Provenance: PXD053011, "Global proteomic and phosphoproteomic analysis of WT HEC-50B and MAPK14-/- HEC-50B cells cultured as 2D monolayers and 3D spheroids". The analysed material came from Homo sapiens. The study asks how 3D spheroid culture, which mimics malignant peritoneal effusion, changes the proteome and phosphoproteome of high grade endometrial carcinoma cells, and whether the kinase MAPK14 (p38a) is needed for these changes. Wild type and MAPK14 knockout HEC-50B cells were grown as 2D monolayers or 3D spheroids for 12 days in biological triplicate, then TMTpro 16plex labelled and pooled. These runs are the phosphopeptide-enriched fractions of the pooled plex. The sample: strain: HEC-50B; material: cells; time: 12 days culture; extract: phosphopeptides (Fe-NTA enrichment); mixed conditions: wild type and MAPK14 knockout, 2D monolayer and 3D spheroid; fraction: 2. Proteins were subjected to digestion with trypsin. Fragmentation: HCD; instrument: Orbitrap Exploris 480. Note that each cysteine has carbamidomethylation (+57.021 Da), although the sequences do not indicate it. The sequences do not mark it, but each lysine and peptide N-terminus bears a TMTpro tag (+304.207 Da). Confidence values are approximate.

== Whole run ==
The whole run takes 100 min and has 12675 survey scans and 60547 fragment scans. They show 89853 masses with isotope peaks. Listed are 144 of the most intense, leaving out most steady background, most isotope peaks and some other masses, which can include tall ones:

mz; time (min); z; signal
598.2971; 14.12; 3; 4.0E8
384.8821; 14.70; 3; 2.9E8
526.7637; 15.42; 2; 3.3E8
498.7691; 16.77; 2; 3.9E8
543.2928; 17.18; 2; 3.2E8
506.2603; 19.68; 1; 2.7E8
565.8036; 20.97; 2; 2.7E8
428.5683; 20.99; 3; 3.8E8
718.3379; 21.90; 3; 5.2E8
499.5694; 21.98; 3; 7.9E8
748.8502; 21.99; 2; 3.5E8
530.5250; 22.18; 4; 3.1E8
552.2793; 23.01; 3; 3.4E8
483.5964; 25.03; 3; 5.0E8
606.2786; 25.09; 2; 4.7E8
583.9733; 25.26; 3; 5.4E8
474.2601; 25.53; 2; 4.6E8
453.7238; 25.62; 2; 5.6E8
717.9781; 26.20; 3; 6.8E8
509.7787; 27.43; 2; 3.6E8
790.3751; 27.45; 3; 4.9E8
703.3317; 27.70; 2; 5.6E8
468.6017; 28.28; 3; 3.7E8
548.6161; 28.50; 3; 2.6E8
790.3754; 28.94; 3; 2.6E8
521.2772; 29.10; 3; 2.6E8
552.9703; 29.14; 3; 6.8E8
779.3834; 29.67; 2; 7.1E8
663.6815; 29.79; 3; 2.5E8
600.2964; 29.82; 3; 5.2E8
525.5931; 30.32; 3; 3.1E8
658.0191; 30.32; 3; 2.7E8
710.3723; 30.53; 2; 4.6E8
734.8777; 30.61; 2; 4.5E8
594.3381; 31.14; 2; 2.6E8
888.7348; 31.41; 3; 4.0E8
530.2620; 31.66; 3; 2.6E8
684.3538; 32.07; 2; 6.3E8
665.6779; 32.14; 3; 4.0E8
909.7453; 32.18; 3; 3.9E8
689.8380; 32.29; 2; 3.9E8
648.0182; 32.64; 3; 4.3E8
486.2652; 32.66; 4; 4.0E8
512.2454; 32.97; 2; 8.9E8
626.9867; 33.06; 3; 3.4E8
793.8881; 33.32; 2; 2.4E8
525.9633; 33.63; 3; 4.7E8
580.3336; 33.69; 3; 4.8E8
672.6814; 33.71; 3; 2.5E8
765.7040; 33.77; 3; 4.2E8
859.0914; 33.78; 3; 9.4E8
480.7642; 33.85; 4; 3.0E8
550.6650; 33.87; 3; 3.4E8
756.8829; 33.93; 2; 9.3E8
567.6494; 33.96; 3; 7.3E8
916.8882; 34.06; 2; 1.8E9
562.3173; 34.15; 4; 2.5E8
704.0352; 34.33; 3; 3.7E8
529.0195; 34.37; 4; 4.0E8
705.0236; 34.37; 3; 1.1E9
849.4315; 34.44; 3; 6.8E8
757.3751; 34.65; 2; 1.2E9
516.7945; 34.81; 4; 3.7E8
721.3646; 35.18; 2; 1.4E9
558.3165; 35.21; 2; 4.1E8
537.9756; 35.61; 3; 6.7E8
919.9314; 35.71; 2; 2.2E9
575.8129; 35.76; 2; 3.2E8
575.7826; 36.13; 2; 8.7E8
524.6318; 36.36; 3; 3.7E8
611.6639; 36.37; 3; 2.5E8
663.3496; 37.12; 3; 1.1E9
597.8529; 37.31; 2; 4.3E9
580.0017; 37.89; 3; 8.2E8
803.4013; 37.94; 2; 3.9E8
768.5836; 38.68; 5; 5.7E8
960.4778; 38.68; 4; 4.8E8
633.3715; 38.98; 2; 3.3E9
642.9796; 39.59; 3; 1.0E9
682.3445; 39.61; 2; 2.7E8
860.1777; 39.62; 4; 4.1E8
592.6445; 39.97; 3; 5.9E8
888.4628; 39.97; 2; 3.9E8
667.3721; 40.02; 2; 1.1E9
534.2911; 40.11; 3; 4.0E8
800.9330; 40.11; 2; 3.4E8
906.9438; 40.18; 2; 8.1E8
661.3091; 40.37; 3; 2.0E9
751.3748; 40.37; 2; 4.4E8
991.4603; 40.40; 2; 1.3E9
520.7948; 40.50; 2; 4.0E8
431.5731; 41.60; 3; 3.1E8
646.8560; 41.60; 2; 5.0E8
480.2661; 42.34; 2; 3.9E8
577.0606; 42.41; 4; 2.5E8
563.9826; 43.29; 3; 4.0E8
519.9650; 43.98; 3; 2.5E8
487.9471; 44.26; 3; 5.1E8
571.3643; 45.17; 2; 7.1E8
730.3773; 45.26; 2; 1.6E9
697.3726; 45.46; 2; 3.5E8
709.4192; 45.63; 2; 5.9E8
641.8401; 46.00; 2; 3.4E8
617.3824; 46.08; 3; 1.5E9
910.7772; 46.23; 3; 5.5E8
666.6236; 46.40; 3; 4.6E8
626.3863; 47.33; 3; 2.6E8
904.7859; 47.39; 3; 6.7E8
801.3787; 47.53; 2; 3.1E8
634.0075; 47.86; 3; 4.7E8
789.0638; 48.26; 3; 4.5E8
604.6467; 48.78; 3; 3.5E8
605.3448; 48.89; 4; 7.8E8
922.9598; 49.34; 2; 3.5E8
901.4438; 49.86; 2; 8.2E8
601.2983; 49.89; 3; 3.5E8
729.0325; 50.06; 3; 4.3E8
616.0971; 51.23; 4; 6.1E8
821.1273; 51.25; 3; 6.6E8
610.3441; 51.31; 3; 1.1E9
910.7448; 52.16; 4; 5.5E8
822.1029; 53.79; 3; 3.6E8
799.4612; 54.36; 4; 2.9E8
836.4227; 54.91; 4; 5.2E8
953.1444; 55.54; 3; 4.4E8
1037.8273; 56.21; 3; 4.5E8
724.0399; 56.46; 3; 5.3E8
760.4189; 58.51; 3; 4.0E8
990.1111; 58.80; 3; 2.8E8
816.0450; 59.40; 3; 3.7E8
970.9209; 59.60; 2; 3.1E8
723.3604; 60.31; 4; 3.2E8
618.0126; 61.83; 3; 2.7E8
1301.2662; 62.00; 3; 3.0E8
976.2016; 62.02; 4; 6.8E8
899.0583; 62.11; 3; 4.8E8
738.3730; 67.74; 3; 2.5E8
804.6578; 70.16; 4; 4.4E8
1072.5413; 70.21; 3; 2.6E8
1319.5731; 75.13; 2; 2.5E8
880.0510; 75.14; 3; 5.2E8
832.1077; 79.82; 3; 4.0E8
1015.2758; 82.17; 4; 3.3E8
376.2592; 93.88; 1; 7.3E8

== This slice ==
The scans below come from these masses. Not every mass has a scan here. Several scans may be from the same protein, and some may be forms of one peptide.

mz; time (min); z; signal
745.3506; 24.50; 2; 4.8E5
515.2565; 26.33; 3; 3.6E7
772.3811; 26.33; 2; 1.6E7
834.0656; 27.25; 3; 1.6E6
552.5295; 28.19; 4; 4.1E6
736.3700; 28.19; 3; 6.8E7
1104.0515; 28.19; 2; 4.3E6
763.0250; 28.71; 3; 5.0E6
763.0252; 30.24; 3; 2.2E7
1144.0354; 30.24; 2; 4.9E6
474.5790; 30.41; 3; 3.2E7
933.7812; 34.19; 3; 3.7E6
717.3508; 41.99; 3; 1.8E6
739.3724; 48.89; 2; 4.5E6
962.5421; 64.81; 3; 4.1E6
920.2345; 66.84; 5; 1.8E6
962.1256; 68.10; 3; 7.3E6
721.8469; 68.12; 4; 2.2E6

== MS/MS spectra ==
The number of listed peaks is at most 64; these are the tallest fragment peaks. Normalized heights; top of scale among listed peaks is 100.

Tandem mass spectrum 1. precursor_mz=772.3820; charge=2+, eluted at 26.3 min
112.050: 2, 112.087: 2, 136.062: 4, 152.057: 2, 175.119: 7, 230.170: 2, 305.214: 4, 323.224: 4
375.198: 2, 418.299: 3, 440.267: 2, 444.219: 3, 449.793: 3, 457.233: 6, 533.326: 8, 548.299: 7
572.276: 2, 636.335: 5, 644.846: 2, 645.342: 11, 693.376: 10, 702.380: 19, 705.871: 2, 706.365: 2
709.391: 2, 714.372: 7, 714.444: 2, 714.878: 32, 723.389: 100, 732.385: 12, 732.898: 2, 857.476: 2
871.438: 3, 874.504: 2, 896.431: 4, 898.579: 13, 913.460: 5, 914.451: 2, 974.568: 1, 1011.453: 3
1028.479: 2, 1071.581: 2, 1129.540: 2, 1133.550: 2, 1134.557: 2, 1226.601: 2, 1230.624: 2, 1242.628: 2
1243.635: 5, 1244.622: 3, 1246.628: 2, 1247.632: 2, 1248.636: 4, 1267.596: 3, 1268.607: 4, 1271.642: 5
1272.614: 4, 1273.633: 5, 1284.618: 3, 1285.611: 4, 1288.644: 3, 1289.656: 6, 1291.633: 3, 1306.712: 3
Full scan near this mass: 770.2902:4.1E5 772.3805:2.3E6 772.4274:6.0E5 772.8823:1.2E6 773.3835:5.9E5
Explained peaks: 175.119: y1 | 375.198: y3 | 418.299: b1 | 533.326: b2 | 874.504: b5 | 444.219: y4-H3PO4 | 572.276: y5-H3PO4 | 913.460: y8-H3PO4 | 457.233: y8-H3PO4²⁺ | 1028.479: y9-H3PO4 | 857.476: b5-NH3 | 1071.581: b7-H3PO4 | 636.335: b9-H3PO4²⁺ | 723.389: precursor-H3PO4²⁺ | 112.087: immonium R-NH3 | 305.214: cleaved tag
Candidates, best first:
#1 LDNARQS[Phospho]AER [confident]
From: Prelamin-A/C (LMNA, P02545)

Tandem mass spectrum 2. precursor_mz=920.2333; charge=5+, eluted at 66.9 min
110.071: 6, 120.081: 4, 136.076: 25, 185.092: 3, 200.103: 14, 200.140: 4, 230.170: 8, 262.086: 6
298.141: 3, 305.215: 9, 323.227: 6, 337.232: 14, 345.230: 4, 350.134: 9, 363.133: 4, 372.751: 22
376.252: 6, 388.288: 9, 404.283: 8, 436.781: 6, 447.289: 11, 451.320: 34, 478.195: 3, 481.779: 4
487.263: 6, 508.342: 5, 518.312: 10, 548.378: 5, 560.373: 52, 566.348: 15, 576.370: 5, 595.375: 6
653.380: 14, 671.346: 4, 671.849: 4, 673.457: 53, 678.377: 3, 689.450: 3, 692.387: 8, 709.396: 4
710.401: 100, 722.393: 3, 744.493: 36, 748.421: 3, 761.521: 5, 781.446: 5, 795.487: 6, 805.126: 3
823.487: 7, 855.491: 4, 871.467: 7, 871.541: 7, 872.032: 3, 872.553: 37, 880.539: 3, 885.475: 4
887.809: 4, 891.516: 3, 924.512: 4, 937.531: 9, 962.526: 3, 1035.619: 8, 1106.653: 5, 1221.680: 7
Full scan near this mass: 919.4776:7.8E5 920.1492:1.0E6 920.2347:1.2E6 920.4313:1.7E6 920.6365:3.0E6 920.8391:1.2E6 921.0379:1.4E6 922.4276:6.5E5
Explained peaks: 451.320: y1 | 566.348: y2 | 653.380: y3 | 710.401: y4 | 823.487: y5 | 937.531: y6 | 376.252: b1 | 447.289: b2 | 560.373: b3 | 673.457: b4 | 744.493: b5 | 872.553: b6 | 1035.619: b7 | 1106.653: b8 | 1221.680: b9 | 692.387: y4-H2O | 200.103: int AQ | 262.086: int M[Oxidation]N | 350.134: int YAD | 363.133: int TM[Oxidation]N | 478.195: int QYAD | 748.421: int ADEK | 136.076: immonium Y | 305.215: cleaved tag
Candidates, best first:
#1 AALLAQYADVTDEEDEADEKDDS[Phospho]GATTM[Oxidation]NIGSDK [unlikely]
#2 AALLAQYADVTDEEDEADEKDDSGAT[Phospho]TM[Oxidation]NIGSDK [unlikely]
#3 AALLAQYADVT[Phospho]DEEDEADEKDDSGATTM[Oxidation]NIGSDK [unlikely]
#4 AALLAQYADVTDEEDEADEKDDSGATT[Phospho]M[Oxidation]NIGSDK [unlikely]
The fragments leave the site open.
From: Coiled-coil domain-containing protein 43 (CCDC43, Q96MW1)

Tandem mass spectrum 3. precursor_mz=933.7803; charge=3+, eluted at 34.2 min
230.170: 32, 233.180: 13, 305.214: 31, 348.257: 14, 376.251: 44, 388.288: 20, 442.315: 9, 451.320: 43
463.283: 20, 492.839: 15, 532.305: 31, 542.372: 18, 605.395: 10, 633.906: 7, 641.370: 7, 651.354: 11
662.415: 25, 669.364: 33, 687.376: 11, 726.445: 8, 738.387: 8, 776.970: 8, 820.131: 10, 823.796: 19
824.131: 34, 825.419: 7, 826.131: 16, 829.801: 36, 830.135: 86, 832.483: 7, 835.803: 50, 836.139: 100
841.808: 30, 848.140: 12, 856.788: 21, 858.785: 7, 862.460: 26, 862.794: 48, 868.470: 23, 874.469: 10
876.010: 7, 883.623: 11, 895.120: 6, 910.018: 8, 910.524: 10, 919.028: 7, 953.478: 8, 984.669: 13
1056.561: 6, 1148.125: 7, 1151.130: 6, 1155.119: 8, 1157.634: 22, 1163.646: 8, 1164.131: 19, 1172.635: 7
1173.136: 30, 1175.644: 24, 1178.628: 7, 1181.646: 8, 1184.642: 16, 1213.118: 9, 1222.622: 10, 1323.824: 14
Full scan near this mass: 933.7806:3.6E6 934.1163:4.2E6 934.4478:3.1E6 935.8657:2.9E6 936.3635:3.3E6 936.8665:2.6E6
Explained peaks: 451.320: y1 | 883.623: y2 | 442.315: y2²⁺ | 984.669: y3 | 492.839: y3²⁺ | 542.372: y4²⁺ | 376.251: b1 | 463.283: b2 | 687.376: b4 | 605.395: y6-H3PO4²⁺ | 633.906: y7-H3PO4²⁺ | 1323.824: y8-H3PO4 | 662.415: y8-H3PO4²⁺ | 726.445: y9-H3PO4²⁺ | 776.970: y10-H3PO4²⁺ | 532.305: b3-H2O | 669.364: b4-H2O | 348.257: a1 | 305.214: cleaved tag
Candidates, best first:
#1 ASSHS[Phospho]S[Phospho]QTQGGGS[Phospho]VTKK [likely]
#2 ASS[Phospho]HS[Phospho]SQTQGGGS[Phospho]VTKK [unlikely]
#3 ASS[Phospho]HSS[Phospho]QTQGGGS[Phospho]VTKK [unlikely]
The fragments leave the site open.
From: Prelamin-A/C (LMNA, P02545)

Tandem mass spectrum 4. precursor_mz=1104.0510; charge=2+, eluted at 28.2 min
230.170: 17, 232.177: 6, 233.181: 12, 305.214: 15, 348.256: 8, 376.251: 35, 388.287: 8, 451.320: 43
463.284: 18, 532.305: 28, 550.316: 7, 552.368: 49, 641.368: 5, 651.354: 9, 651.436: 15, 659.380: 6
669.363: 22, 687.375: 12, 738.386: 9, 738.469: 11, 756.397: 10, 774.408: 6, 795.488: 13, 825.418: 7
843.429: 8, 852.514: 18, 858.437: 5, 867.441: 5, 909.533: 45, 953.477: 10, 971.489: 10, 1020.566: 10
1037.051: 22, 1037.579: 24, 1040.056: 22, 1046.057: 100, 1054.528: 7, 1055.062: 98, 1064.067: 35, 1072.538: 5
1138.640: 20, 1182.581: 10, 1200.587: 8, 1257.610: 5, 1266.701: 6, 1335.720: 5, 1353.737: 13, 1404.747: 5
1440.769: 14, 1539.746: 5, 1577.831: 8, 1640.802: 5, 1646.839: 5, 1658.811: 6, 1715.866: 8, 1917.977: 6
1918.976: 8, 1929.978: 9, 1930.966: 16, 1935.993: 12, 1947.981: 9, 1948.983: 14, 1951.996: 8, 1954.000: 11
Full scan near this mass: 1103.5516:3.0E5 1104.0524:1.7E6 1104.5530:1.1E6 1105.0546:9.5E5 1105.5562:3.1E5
Explained peaks: 451.320: y1 | 552.368: y2 | 651.436: y3 | 738.469: y4 | 795.488: y5 | 852.514: y6 | 909.533: y7 | 1138.640: y9 | 1266.701: y10 | 376.251: b1 | 463.284: b2 | 550.316: b3 | 687.375: b4 | 774.408: b5 | 1020.566: y8-NH3 | 1335.720: y11-H3PO4 | 1646.839: y14-H3PO4 | 867.441: y15-H3PO4²⁺ | 532.305: b3-H2O | 669.363: b4-H2O | 756.397: b5-H2O | 843.429: b6-H3PO4 | 971.489: b7-H3PO4 | 1072.538: b8-H3PO4 | 1200.587: b9-H3PO4 | 1257.610: b10-H3PO4 | 1658.811: b15-H3PO4 | 348.256: a1 | 659.380: a4 | 1055.062: precursor-H3PO4²⁺ | 305.214: cleaved tag
Candidates, best first:
#1 ASSHSS[Phospho]QTQGGGSVTK [probable]
#2 ASSHS[Phospho]SQTQGGGSVTK [unlikely]
The fragments leave the site open.
From: Prelamin-A/C (LMNA, P02545)

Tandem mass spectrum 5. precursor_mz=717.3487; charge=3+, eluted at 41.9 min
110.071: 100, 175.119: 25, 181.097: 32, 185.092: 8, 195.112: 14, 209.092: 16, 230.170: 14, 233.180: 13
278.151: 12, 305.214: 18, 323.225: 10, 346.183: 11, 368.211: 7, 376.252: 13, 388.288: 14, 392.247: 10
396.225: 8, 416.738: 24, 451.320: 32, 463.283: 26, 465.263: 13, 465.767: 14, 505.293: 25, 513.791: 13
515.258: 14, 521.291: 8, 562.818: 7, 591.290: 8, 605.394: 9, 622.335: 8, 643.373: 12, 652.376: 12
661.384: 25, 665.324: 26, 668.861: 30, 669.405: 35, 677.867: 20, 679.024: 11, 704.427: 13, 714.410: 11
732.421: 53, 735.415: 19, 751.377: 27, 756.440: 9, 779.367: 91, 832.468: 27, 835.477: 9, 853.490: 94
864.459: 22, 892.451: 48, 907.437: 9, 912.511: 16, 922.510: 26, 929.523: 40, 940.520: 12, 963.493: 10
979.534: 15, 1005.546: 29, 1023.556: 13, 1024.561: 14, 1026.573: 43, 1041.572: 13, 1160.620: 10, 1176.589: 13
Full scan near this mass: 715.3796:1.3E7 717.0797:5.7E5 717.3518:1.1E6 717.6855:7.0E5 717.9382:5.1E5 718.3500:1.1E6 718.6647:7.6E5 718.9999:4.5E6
Explained peaks: 175.119: y1 | 669.405: y6 | 756.440: y7 | 853.490: y8 | 376.252: b1 | 505.293: b2 | 665.324: b3 | 779.367: b4 | 892.451: b5 | 515.258: b6²⁺ | 652.376: y6-NH3 | 835.477: y8-H2O | 922.510: y9-H3PO4 | 1023.556: y10-H3PO4 | 1160.620: y11-H3PO4 | 751.377: a4 | 864.459: a5 | 396.225: int PGIQ | 110.071: immonium H | 305.214: cleaved tag | 1024.561: y10-H3PO4 isotope
Candidates, best first:
#1 AECNIHTS[Phospho]PSPGIQVR [likely]
#2 AECNIHT[Phospho]SPSPGIQVR [unlikely]
The fragments leave the site open.
From: Ankyrin repeat family A protein 2 (ANKRA2, Q9H9E1)

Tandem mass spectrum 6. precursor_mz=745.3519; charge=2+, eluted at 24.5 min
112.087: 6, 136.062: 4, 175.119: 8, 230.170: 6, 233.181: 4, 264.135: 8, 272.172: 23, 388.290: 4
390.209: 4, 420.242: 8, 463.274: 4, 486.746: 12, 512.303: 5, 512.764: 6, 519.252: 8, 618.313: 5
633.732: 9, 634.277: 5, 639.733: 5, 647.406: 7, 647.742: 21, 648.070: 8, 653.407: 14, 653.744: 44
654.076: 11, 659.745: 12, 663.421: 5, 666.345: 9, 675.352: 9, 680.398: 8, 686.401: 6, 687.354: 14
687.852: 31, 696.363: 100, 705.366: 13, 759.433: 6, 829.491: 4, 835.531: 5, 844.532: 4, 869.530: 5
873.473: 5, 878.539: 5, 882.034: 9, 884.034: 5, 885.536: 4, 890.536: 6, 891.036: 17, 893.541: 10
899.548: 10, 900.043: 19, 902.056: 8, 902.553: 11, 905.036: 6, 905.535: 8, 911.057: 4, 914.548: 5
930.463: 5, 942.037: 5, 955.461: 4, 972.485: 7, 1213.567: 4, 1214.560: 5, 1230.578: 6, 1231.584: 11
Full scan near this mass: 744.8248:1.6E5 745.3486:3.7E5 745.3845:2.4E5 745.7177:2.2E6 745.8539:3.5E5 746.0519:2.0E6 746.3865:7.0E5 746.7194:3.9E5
Explained peaks: 175.119: y1 | 390.209: y3 | 519.252: y4 | 634.277: y5 | 420.242: b1 | 972.485: y8-H3PO4 | 486.746: y8-H3PO4²⁺ | 873.473: b5-H3PO4 | 696.363: precursor-H3PO4²⁺ | 112.087: immonium R-NH3
Candidates, best first:
#1 DS[Phospho]LRDESQR [confident]
From: Coiled-coil domain-containing protein 43 (CCDC43, Q96MW1)

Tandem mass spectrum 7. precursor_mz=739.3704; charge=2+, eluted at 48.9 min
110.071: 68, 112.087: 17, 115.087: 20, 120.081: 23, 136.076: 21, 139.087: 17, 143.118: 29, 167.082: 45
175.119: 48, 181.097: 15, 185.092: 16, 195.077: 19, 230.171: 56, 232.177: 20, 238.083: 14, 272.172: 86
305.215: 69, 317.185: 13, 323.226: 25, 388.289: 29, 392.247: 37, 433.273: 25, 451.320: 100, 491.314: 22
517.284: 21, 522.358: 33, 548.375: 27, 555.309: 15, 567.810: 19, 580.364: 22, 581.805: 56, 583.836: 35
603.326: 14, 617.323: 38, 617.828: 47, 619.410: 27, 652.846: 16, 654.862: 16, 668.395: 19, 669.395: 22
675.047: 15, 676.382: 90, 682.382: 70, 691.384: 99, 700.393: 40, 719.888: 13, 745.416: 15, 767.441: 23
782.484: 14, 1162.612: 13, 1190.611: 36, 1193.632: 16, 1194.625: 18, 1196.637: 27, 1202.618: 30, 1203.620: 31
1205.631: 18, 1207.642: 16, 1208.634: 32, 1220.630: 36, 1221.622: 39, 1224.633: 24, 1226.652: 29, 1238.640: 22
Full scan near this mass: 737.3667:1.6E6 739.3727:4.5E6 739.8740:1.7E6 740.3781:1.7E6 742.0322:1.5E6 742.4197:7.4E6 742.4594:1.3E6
Explained peaks: 175.119: y1 | 272.172: y2 | 392.247: b1 | 555.309: b2 | 668.395: b3 | 112.087: immonium R-NH3 | 136.076: immonium Y | 305.215: cleaved tag
Candidates, best first:
#1 SYLLGNSS[Phospho]PR [likely]
#2 SYLLGNS[Phospho]SPR [unlikely]
The fragments leave the site open.
From: Prelamin-A/C (LMNA, P02545)

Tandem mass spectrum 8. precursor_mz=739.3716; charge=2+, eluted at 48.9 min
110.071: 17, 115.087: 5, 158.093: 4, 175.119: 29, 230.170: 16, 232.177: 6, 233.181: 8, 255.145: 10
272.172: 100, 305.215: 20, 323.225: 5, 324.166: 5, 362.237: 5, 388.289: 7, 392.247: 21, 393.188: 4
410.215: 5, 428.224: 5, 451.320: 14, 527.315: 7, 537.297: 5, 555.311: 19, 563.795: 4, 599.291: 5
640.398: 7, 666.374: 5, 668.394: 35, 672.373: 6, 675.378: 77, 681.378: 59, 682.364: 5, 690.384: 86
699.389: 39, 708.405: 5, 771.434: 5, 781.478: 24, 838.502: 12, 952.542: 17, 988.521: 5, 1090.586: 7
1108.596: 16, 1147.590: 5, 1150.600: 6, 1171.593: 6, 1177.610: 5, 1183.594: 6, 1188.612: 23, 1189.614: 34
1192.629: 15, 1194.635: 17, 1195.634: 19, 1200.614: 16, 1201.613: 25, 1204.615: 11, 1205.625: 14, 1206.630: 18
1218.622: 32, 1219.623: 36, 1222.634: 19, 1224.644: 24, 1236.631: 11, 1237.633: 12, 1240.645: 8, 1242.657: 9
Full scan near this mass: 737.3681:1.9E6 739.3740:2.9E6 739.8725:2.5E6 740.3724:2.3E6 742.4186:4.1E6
Explained peaks: 175.119: y1 | 272.172: y2 | 392.247: b1 | 555.311: b2 | 668.394: b3 | 781.478: b4 | 838.502: b5 | 952.542: b6 | 158.093: y1-NH3 | 255.145: y2-NH3 | 428.224: y4-H3PO4 | 599.291: y6-H3PO4 | 988.521: y9-H3PO4 | 537.297: b2-H2O | 1108.596: b8-H3PO4 | 527.315: a2 | 640.398: a3 | 690.384: precursor-H3PO4²⁺ | 305.215: cleaved tag
Candidates, best first:
#1 SYLLGNSS[Phospho]PR [probable]
From: Prelamin-A/C (LMNA, P02545)

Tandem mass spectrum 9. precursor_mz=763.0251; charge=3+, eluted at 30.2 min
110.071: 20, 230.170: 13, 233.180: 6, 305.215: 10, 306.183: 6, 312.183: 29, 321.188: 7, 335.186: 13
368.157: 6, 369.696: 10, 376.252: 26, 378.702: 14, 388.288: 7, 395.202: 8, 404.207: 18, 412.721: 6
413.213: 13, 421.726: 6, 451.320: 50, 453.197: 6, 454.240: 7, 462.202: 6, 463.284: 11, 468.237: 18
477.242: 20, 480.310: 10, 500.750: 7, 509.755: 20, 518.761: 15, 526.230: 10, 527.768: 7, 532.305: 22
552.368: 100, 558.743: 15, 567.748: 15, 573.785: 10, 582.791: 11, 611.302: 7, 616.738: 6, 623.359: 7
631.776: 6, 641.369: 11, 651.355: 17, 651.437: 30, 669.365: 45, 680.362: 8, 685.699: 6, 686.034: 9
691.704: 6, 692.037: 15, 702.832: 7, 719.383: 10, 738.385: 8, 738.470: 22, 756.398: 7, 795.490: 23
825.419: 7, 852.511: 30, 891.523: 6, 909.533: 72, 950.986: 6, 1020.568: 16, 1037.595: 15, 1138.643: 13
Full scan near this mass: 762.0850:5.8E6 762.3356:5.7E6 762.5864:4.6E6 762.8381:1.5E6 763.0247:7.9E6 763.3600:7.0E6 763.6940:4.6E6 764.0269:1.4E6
Compared with scan 4, the neutral mass is about 79.97 Da heavier. Shared peaks include that scan's y1, y2, y3, y4, y5, y6, y7 and y9.
Explained peaks: 451.320: y1 | 552.368: y2 | 651.437: y3 | 738.470: y4 | 795.490: y5 | 852.511: y6 | 909.533: y7 | 1037.595: y8 | 1138.643: y9 | 376.252: b1 | 463.284: b2 | 891.523: y7-H2O | 1020.568: y8-NH3 | 532.305: b3-H3PO4 | 669.365: b4-H3PO4 | 335.186: b4-H3PO4²⁺ | 756.398: b5-H3PO4 | 378.702: b5-H3PO4²⁺ | 462.202: b6-H3PO4²⁺ | 526.230: b7-H3PO4²⁺ | 616.738: b8-H2O²⁺ | 110.071: immonium H | 305.215: cleaved tag
Candidates, best first:
#1 ASS[Phospho]HSS[Phospho]QTQGGGSVTK [probable]
From: Prelamin-A/C (LMNA, P02545)

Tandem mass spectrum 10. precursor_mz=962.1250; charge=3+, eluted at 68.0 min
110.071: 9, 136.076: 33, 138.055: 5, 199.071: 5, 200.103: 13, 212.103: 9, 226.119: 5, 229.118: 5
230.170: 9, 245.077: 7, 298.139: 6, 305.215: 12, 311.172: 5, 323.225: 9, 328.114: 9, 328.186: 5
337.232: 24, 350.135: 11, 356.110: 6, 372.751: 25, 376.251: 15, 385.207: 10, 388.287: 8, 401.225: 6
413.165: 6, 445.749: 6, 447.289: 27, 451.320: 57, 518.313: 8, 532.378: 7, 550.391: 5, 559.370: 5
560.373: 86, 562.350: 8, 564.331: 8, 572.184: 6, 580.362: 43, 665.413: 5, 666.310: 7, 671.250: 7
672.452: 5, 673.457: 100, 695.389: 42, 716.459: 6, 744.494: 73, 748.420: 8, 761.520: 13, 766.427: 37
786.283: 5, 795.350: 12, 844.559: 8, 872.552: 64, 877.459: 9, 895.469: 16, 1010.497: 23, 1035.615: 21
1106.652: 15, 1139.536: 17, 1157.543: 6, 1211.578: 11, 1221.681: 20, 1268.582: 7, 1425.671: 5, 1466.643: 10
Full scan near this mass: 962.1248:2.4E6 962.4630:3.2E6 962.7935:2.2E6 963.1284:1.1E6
Explained peaks: 451.320: y1 | 580.362: y2 | 695.389: y3 | 766.427: y4 | 895.469: y5 | 1010.497: y6 | 1139.536: y7 | 1268.582: y8 | 376.251: b1 | 447.289: b2 | 560.373: b3 | 673.457: b4 | 744.494: b5 | 872.552: b6 | 1035.615: b7 | 1106.652: b8 | 1221.681: b9 | 562.350: y2-H2O | 748.420: y4-H2O | 877.459: y5-H2O | 1466.643: y10-H3PO4 | 532.378: a3 | 844.559: a6 | 200.103: int AQ | 245.077: int DE | 350.135: int YAD | 136.076: immonium Y | 305.215: cleaved tag
Candidates, best first:
#1 AALLAQYADVT[Phospho]DEEDEADEK [confident]
From: Coiled-coil domain-containing protein 43 (CCDC43, Q96MW1)

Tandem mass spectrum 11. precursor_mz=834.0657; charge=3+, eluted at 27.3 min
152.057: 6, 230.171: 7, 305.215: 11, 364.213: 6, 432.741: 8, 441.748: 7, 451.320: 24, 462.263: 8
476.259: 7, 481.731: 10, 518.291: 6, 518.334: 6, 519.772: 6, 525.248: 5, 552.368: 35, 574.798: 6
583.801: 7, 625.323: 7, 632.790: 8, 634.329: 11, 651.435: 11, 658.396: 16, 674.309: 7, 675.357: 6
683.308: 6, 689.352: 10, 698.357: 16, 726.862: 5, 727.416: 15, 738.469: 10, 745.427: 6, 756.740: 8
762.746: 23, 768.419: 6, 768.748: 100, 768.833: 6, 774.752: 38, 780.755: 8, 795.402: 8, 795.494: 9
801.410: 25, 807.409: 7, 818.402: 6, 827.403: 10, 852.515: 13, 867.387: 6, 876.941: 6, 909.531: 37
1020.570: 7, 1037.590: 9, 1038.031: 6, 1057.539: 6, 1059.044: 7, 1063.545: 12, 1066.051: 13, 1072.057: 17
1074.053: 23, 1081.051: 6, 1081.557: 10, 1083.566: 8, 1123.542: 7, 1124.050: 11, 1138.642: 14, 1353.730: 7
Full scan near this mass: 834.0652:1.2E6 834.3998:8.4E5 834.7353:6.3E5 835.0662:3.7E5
Relative to scan 9, this peptide measures about 213.12 Da heavier. Shared peaks include that scan's y2, y3, y4, y5, y6, y7, y8 and y9.
Explained peaks: 451.320: y1 | 552.368: y2 | 651.435: y3 | 738.469: y4 | 795.494: y5 | 852.515: y6 | 909.531: y7 | 1037.590: y8 | 1138.642: y9 | 1353.730: y11 | 518.334: b2 | 1020.570: y8-NH3 | 658.396: b4-H3PO4 | 745.427: b5-H3PO4 | 441.748: b6-H3PO4²⁺ | 481.731: b6-H2O²⁺ | 525.248: b7-H3PO4²⁺ | 632.790: b9-H3PO4²⁺ | 683.308: b10-H3PO4²⁺ | 801.410: precursor-H3PO4³⁺ | 305.215: cleaved tag
Candidates, best first:
#1 GRAS[Phospho]SHS[Phospho]SQTQGGGSVTK [possible]
#2 GRASS[Phospho]HS[Phospho]SQTQGGGSVTK [unlikely]
The fragments leave the site open.
From: Prelamin-A/C (LMNA, P02545)

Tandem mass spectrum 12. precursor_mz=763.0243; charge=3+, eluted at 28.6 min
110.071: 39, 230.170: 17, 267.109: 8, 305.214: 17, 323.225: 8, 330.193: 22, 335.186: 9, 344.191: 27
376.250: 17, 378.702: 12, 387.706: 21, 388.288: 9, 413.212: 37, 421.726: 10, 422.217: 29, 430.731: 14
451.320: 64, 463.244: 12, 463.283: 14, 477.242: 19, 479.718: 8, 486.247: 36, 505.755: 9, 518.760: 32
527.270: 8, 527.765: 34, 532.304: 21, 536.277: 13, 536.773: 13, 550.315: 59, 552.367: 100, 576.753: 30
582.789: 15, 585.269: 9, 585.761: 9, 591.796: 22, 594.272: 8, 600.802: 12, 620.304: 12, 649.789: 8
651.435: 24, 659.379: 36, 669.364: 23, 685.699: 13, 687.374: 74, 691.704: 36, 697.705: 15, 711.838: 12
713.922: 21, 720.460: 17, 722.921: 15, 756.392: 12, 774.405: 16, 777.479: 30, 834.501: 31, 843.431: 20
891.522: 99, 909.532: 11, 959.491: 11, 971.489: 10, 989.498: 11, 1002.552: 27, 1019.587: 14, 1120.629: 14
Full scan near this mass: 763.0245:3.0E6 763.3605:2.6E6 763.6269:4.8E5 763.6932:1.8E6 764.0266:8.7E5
Same precursor as scan 9, but 2 min earlier. A modification may sit on another residue here, which would move the fragments between the two sites. Shared peaks include scan 9's b1, b2, y1, y2 and y3.
Explained peaks: 451.320: y1 | 552.367: y2 | 651.435: y3 | 989.498: y7 | 376.250: b1 | 463.283: b2 | 550.315: b3 | 687.374: b4 | 344.191: b4²⁺ | 774.405: b5 | 387.706: b5²⁺ | 585.761: b8²⁺ | 649.789: b9²⁺ | 720.460: y4-H3PO4 | 777.479: y5-H3PO4 | 834.501: y6-H3PO4 | 891.522: y7-H3PO4 | 1019.587: y8-H3PO4 | 1120.629: y9-H3PO4 | 532.304: b3-H2O | 669.364: b4-H2O | 335.186: b4-H2O²⁺ | 756.392: b5-H2O | 378.702: b5-H2O²⁺ | 843.431: b6-H3PO4 | 422.217: b6-H3PO4²⁺ | 971.489: b7-H3PO4 | 486.247: b7-H3PO4²⁺ | 536.773: b8-H3PO4²⁺ | 576.753: b8-H2O²⁺ | 600.802: b9-H3PO4²⁺ | 659.379: a4 | 110.071: immonium H | 305.214: cleaved tag
Candidates, best first:
#1 ASSHSS[Phospho]QTQGGGS[Phospho]VTK [confident]
From: Prelamin-A/C (LMNA, P02545)

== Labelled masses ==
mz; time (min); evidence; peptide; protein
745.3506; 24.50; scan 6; DS[Phospho]LRDESQR; CCDC43
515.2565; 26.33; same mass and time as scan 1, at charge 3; LDNARQS[Phospho]AER; LMNA
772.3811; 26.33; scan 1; LDNARQS[Phospho]AER; LMNA
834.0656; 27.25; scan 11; GRAS[Phospho]SHS[Phospho]SQTQGGGSVTK (site uncertain); LMNA
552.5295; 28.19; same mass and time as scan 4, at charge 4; ASSHSS[Phospho]QTQGGGSVTK (site uncertain); LMNA
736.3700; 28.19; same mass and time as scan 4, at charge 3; ASSHSS[Phospho]QTQGGGSVTK (site uncertain); LMNA
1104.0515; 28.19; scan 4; ASSHSS[Phospho]QTQGGGSVTK (site uncertain); LMNA
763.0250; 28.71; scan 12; ASSHSS[Phospho]QTQGGGS[Phospho]VTK; LMNA
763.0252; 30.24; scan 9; ASS[Phospho]HSS[Phospho]QTQGGGSVTK; LMNA
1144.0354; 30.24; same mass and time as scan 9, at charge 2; ASS[Phospho]HSS[Phospho]QTQGGGSVTK; LMNA
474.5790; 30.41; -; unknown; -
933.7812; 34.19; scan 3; ASSHS[Phospho]S[Phospho]QTQGGGS[Phospho]VTKK (site uncertain); LMNA
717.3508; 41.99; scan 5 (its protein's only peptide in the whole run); AECNIHTS[Phospho]PSPGIQVR (site uncertain); ANKRA2 (rests on one peptide)
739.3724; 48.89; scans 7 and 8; SYLLGNSS[Phospho]PR; LMNA
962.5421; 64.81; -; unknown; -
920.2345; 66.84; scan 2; AALLAQYADVTDEEDEADEKDDS[Phospho]GATTM[Oxidation]NIGSDK (site uncertain); CCDC43
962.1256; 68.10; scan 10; AALLAQYADVT[Phospho]DEEDEADEK; CCDC43
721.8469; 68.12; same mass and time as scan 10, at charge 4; AALLAQYADVT[Phospho]DEEDEADEK; CCDC43

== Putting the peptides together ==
- Scans 1, 3, 4, 7, 8, 9, 11 and 12: 5 peptides of Prelamin-A/C (LMNA, P02545). These scans cover residues 271-280, 400-418 and 645-654 of its 664 residues.
- Scans 2, 6 and 10: 3 peptides of Coiled-coil domain-containing protein 43 (CCDC43, Q96MW1). These scans cover residues 129-162 and 182-190 of its 224 residues.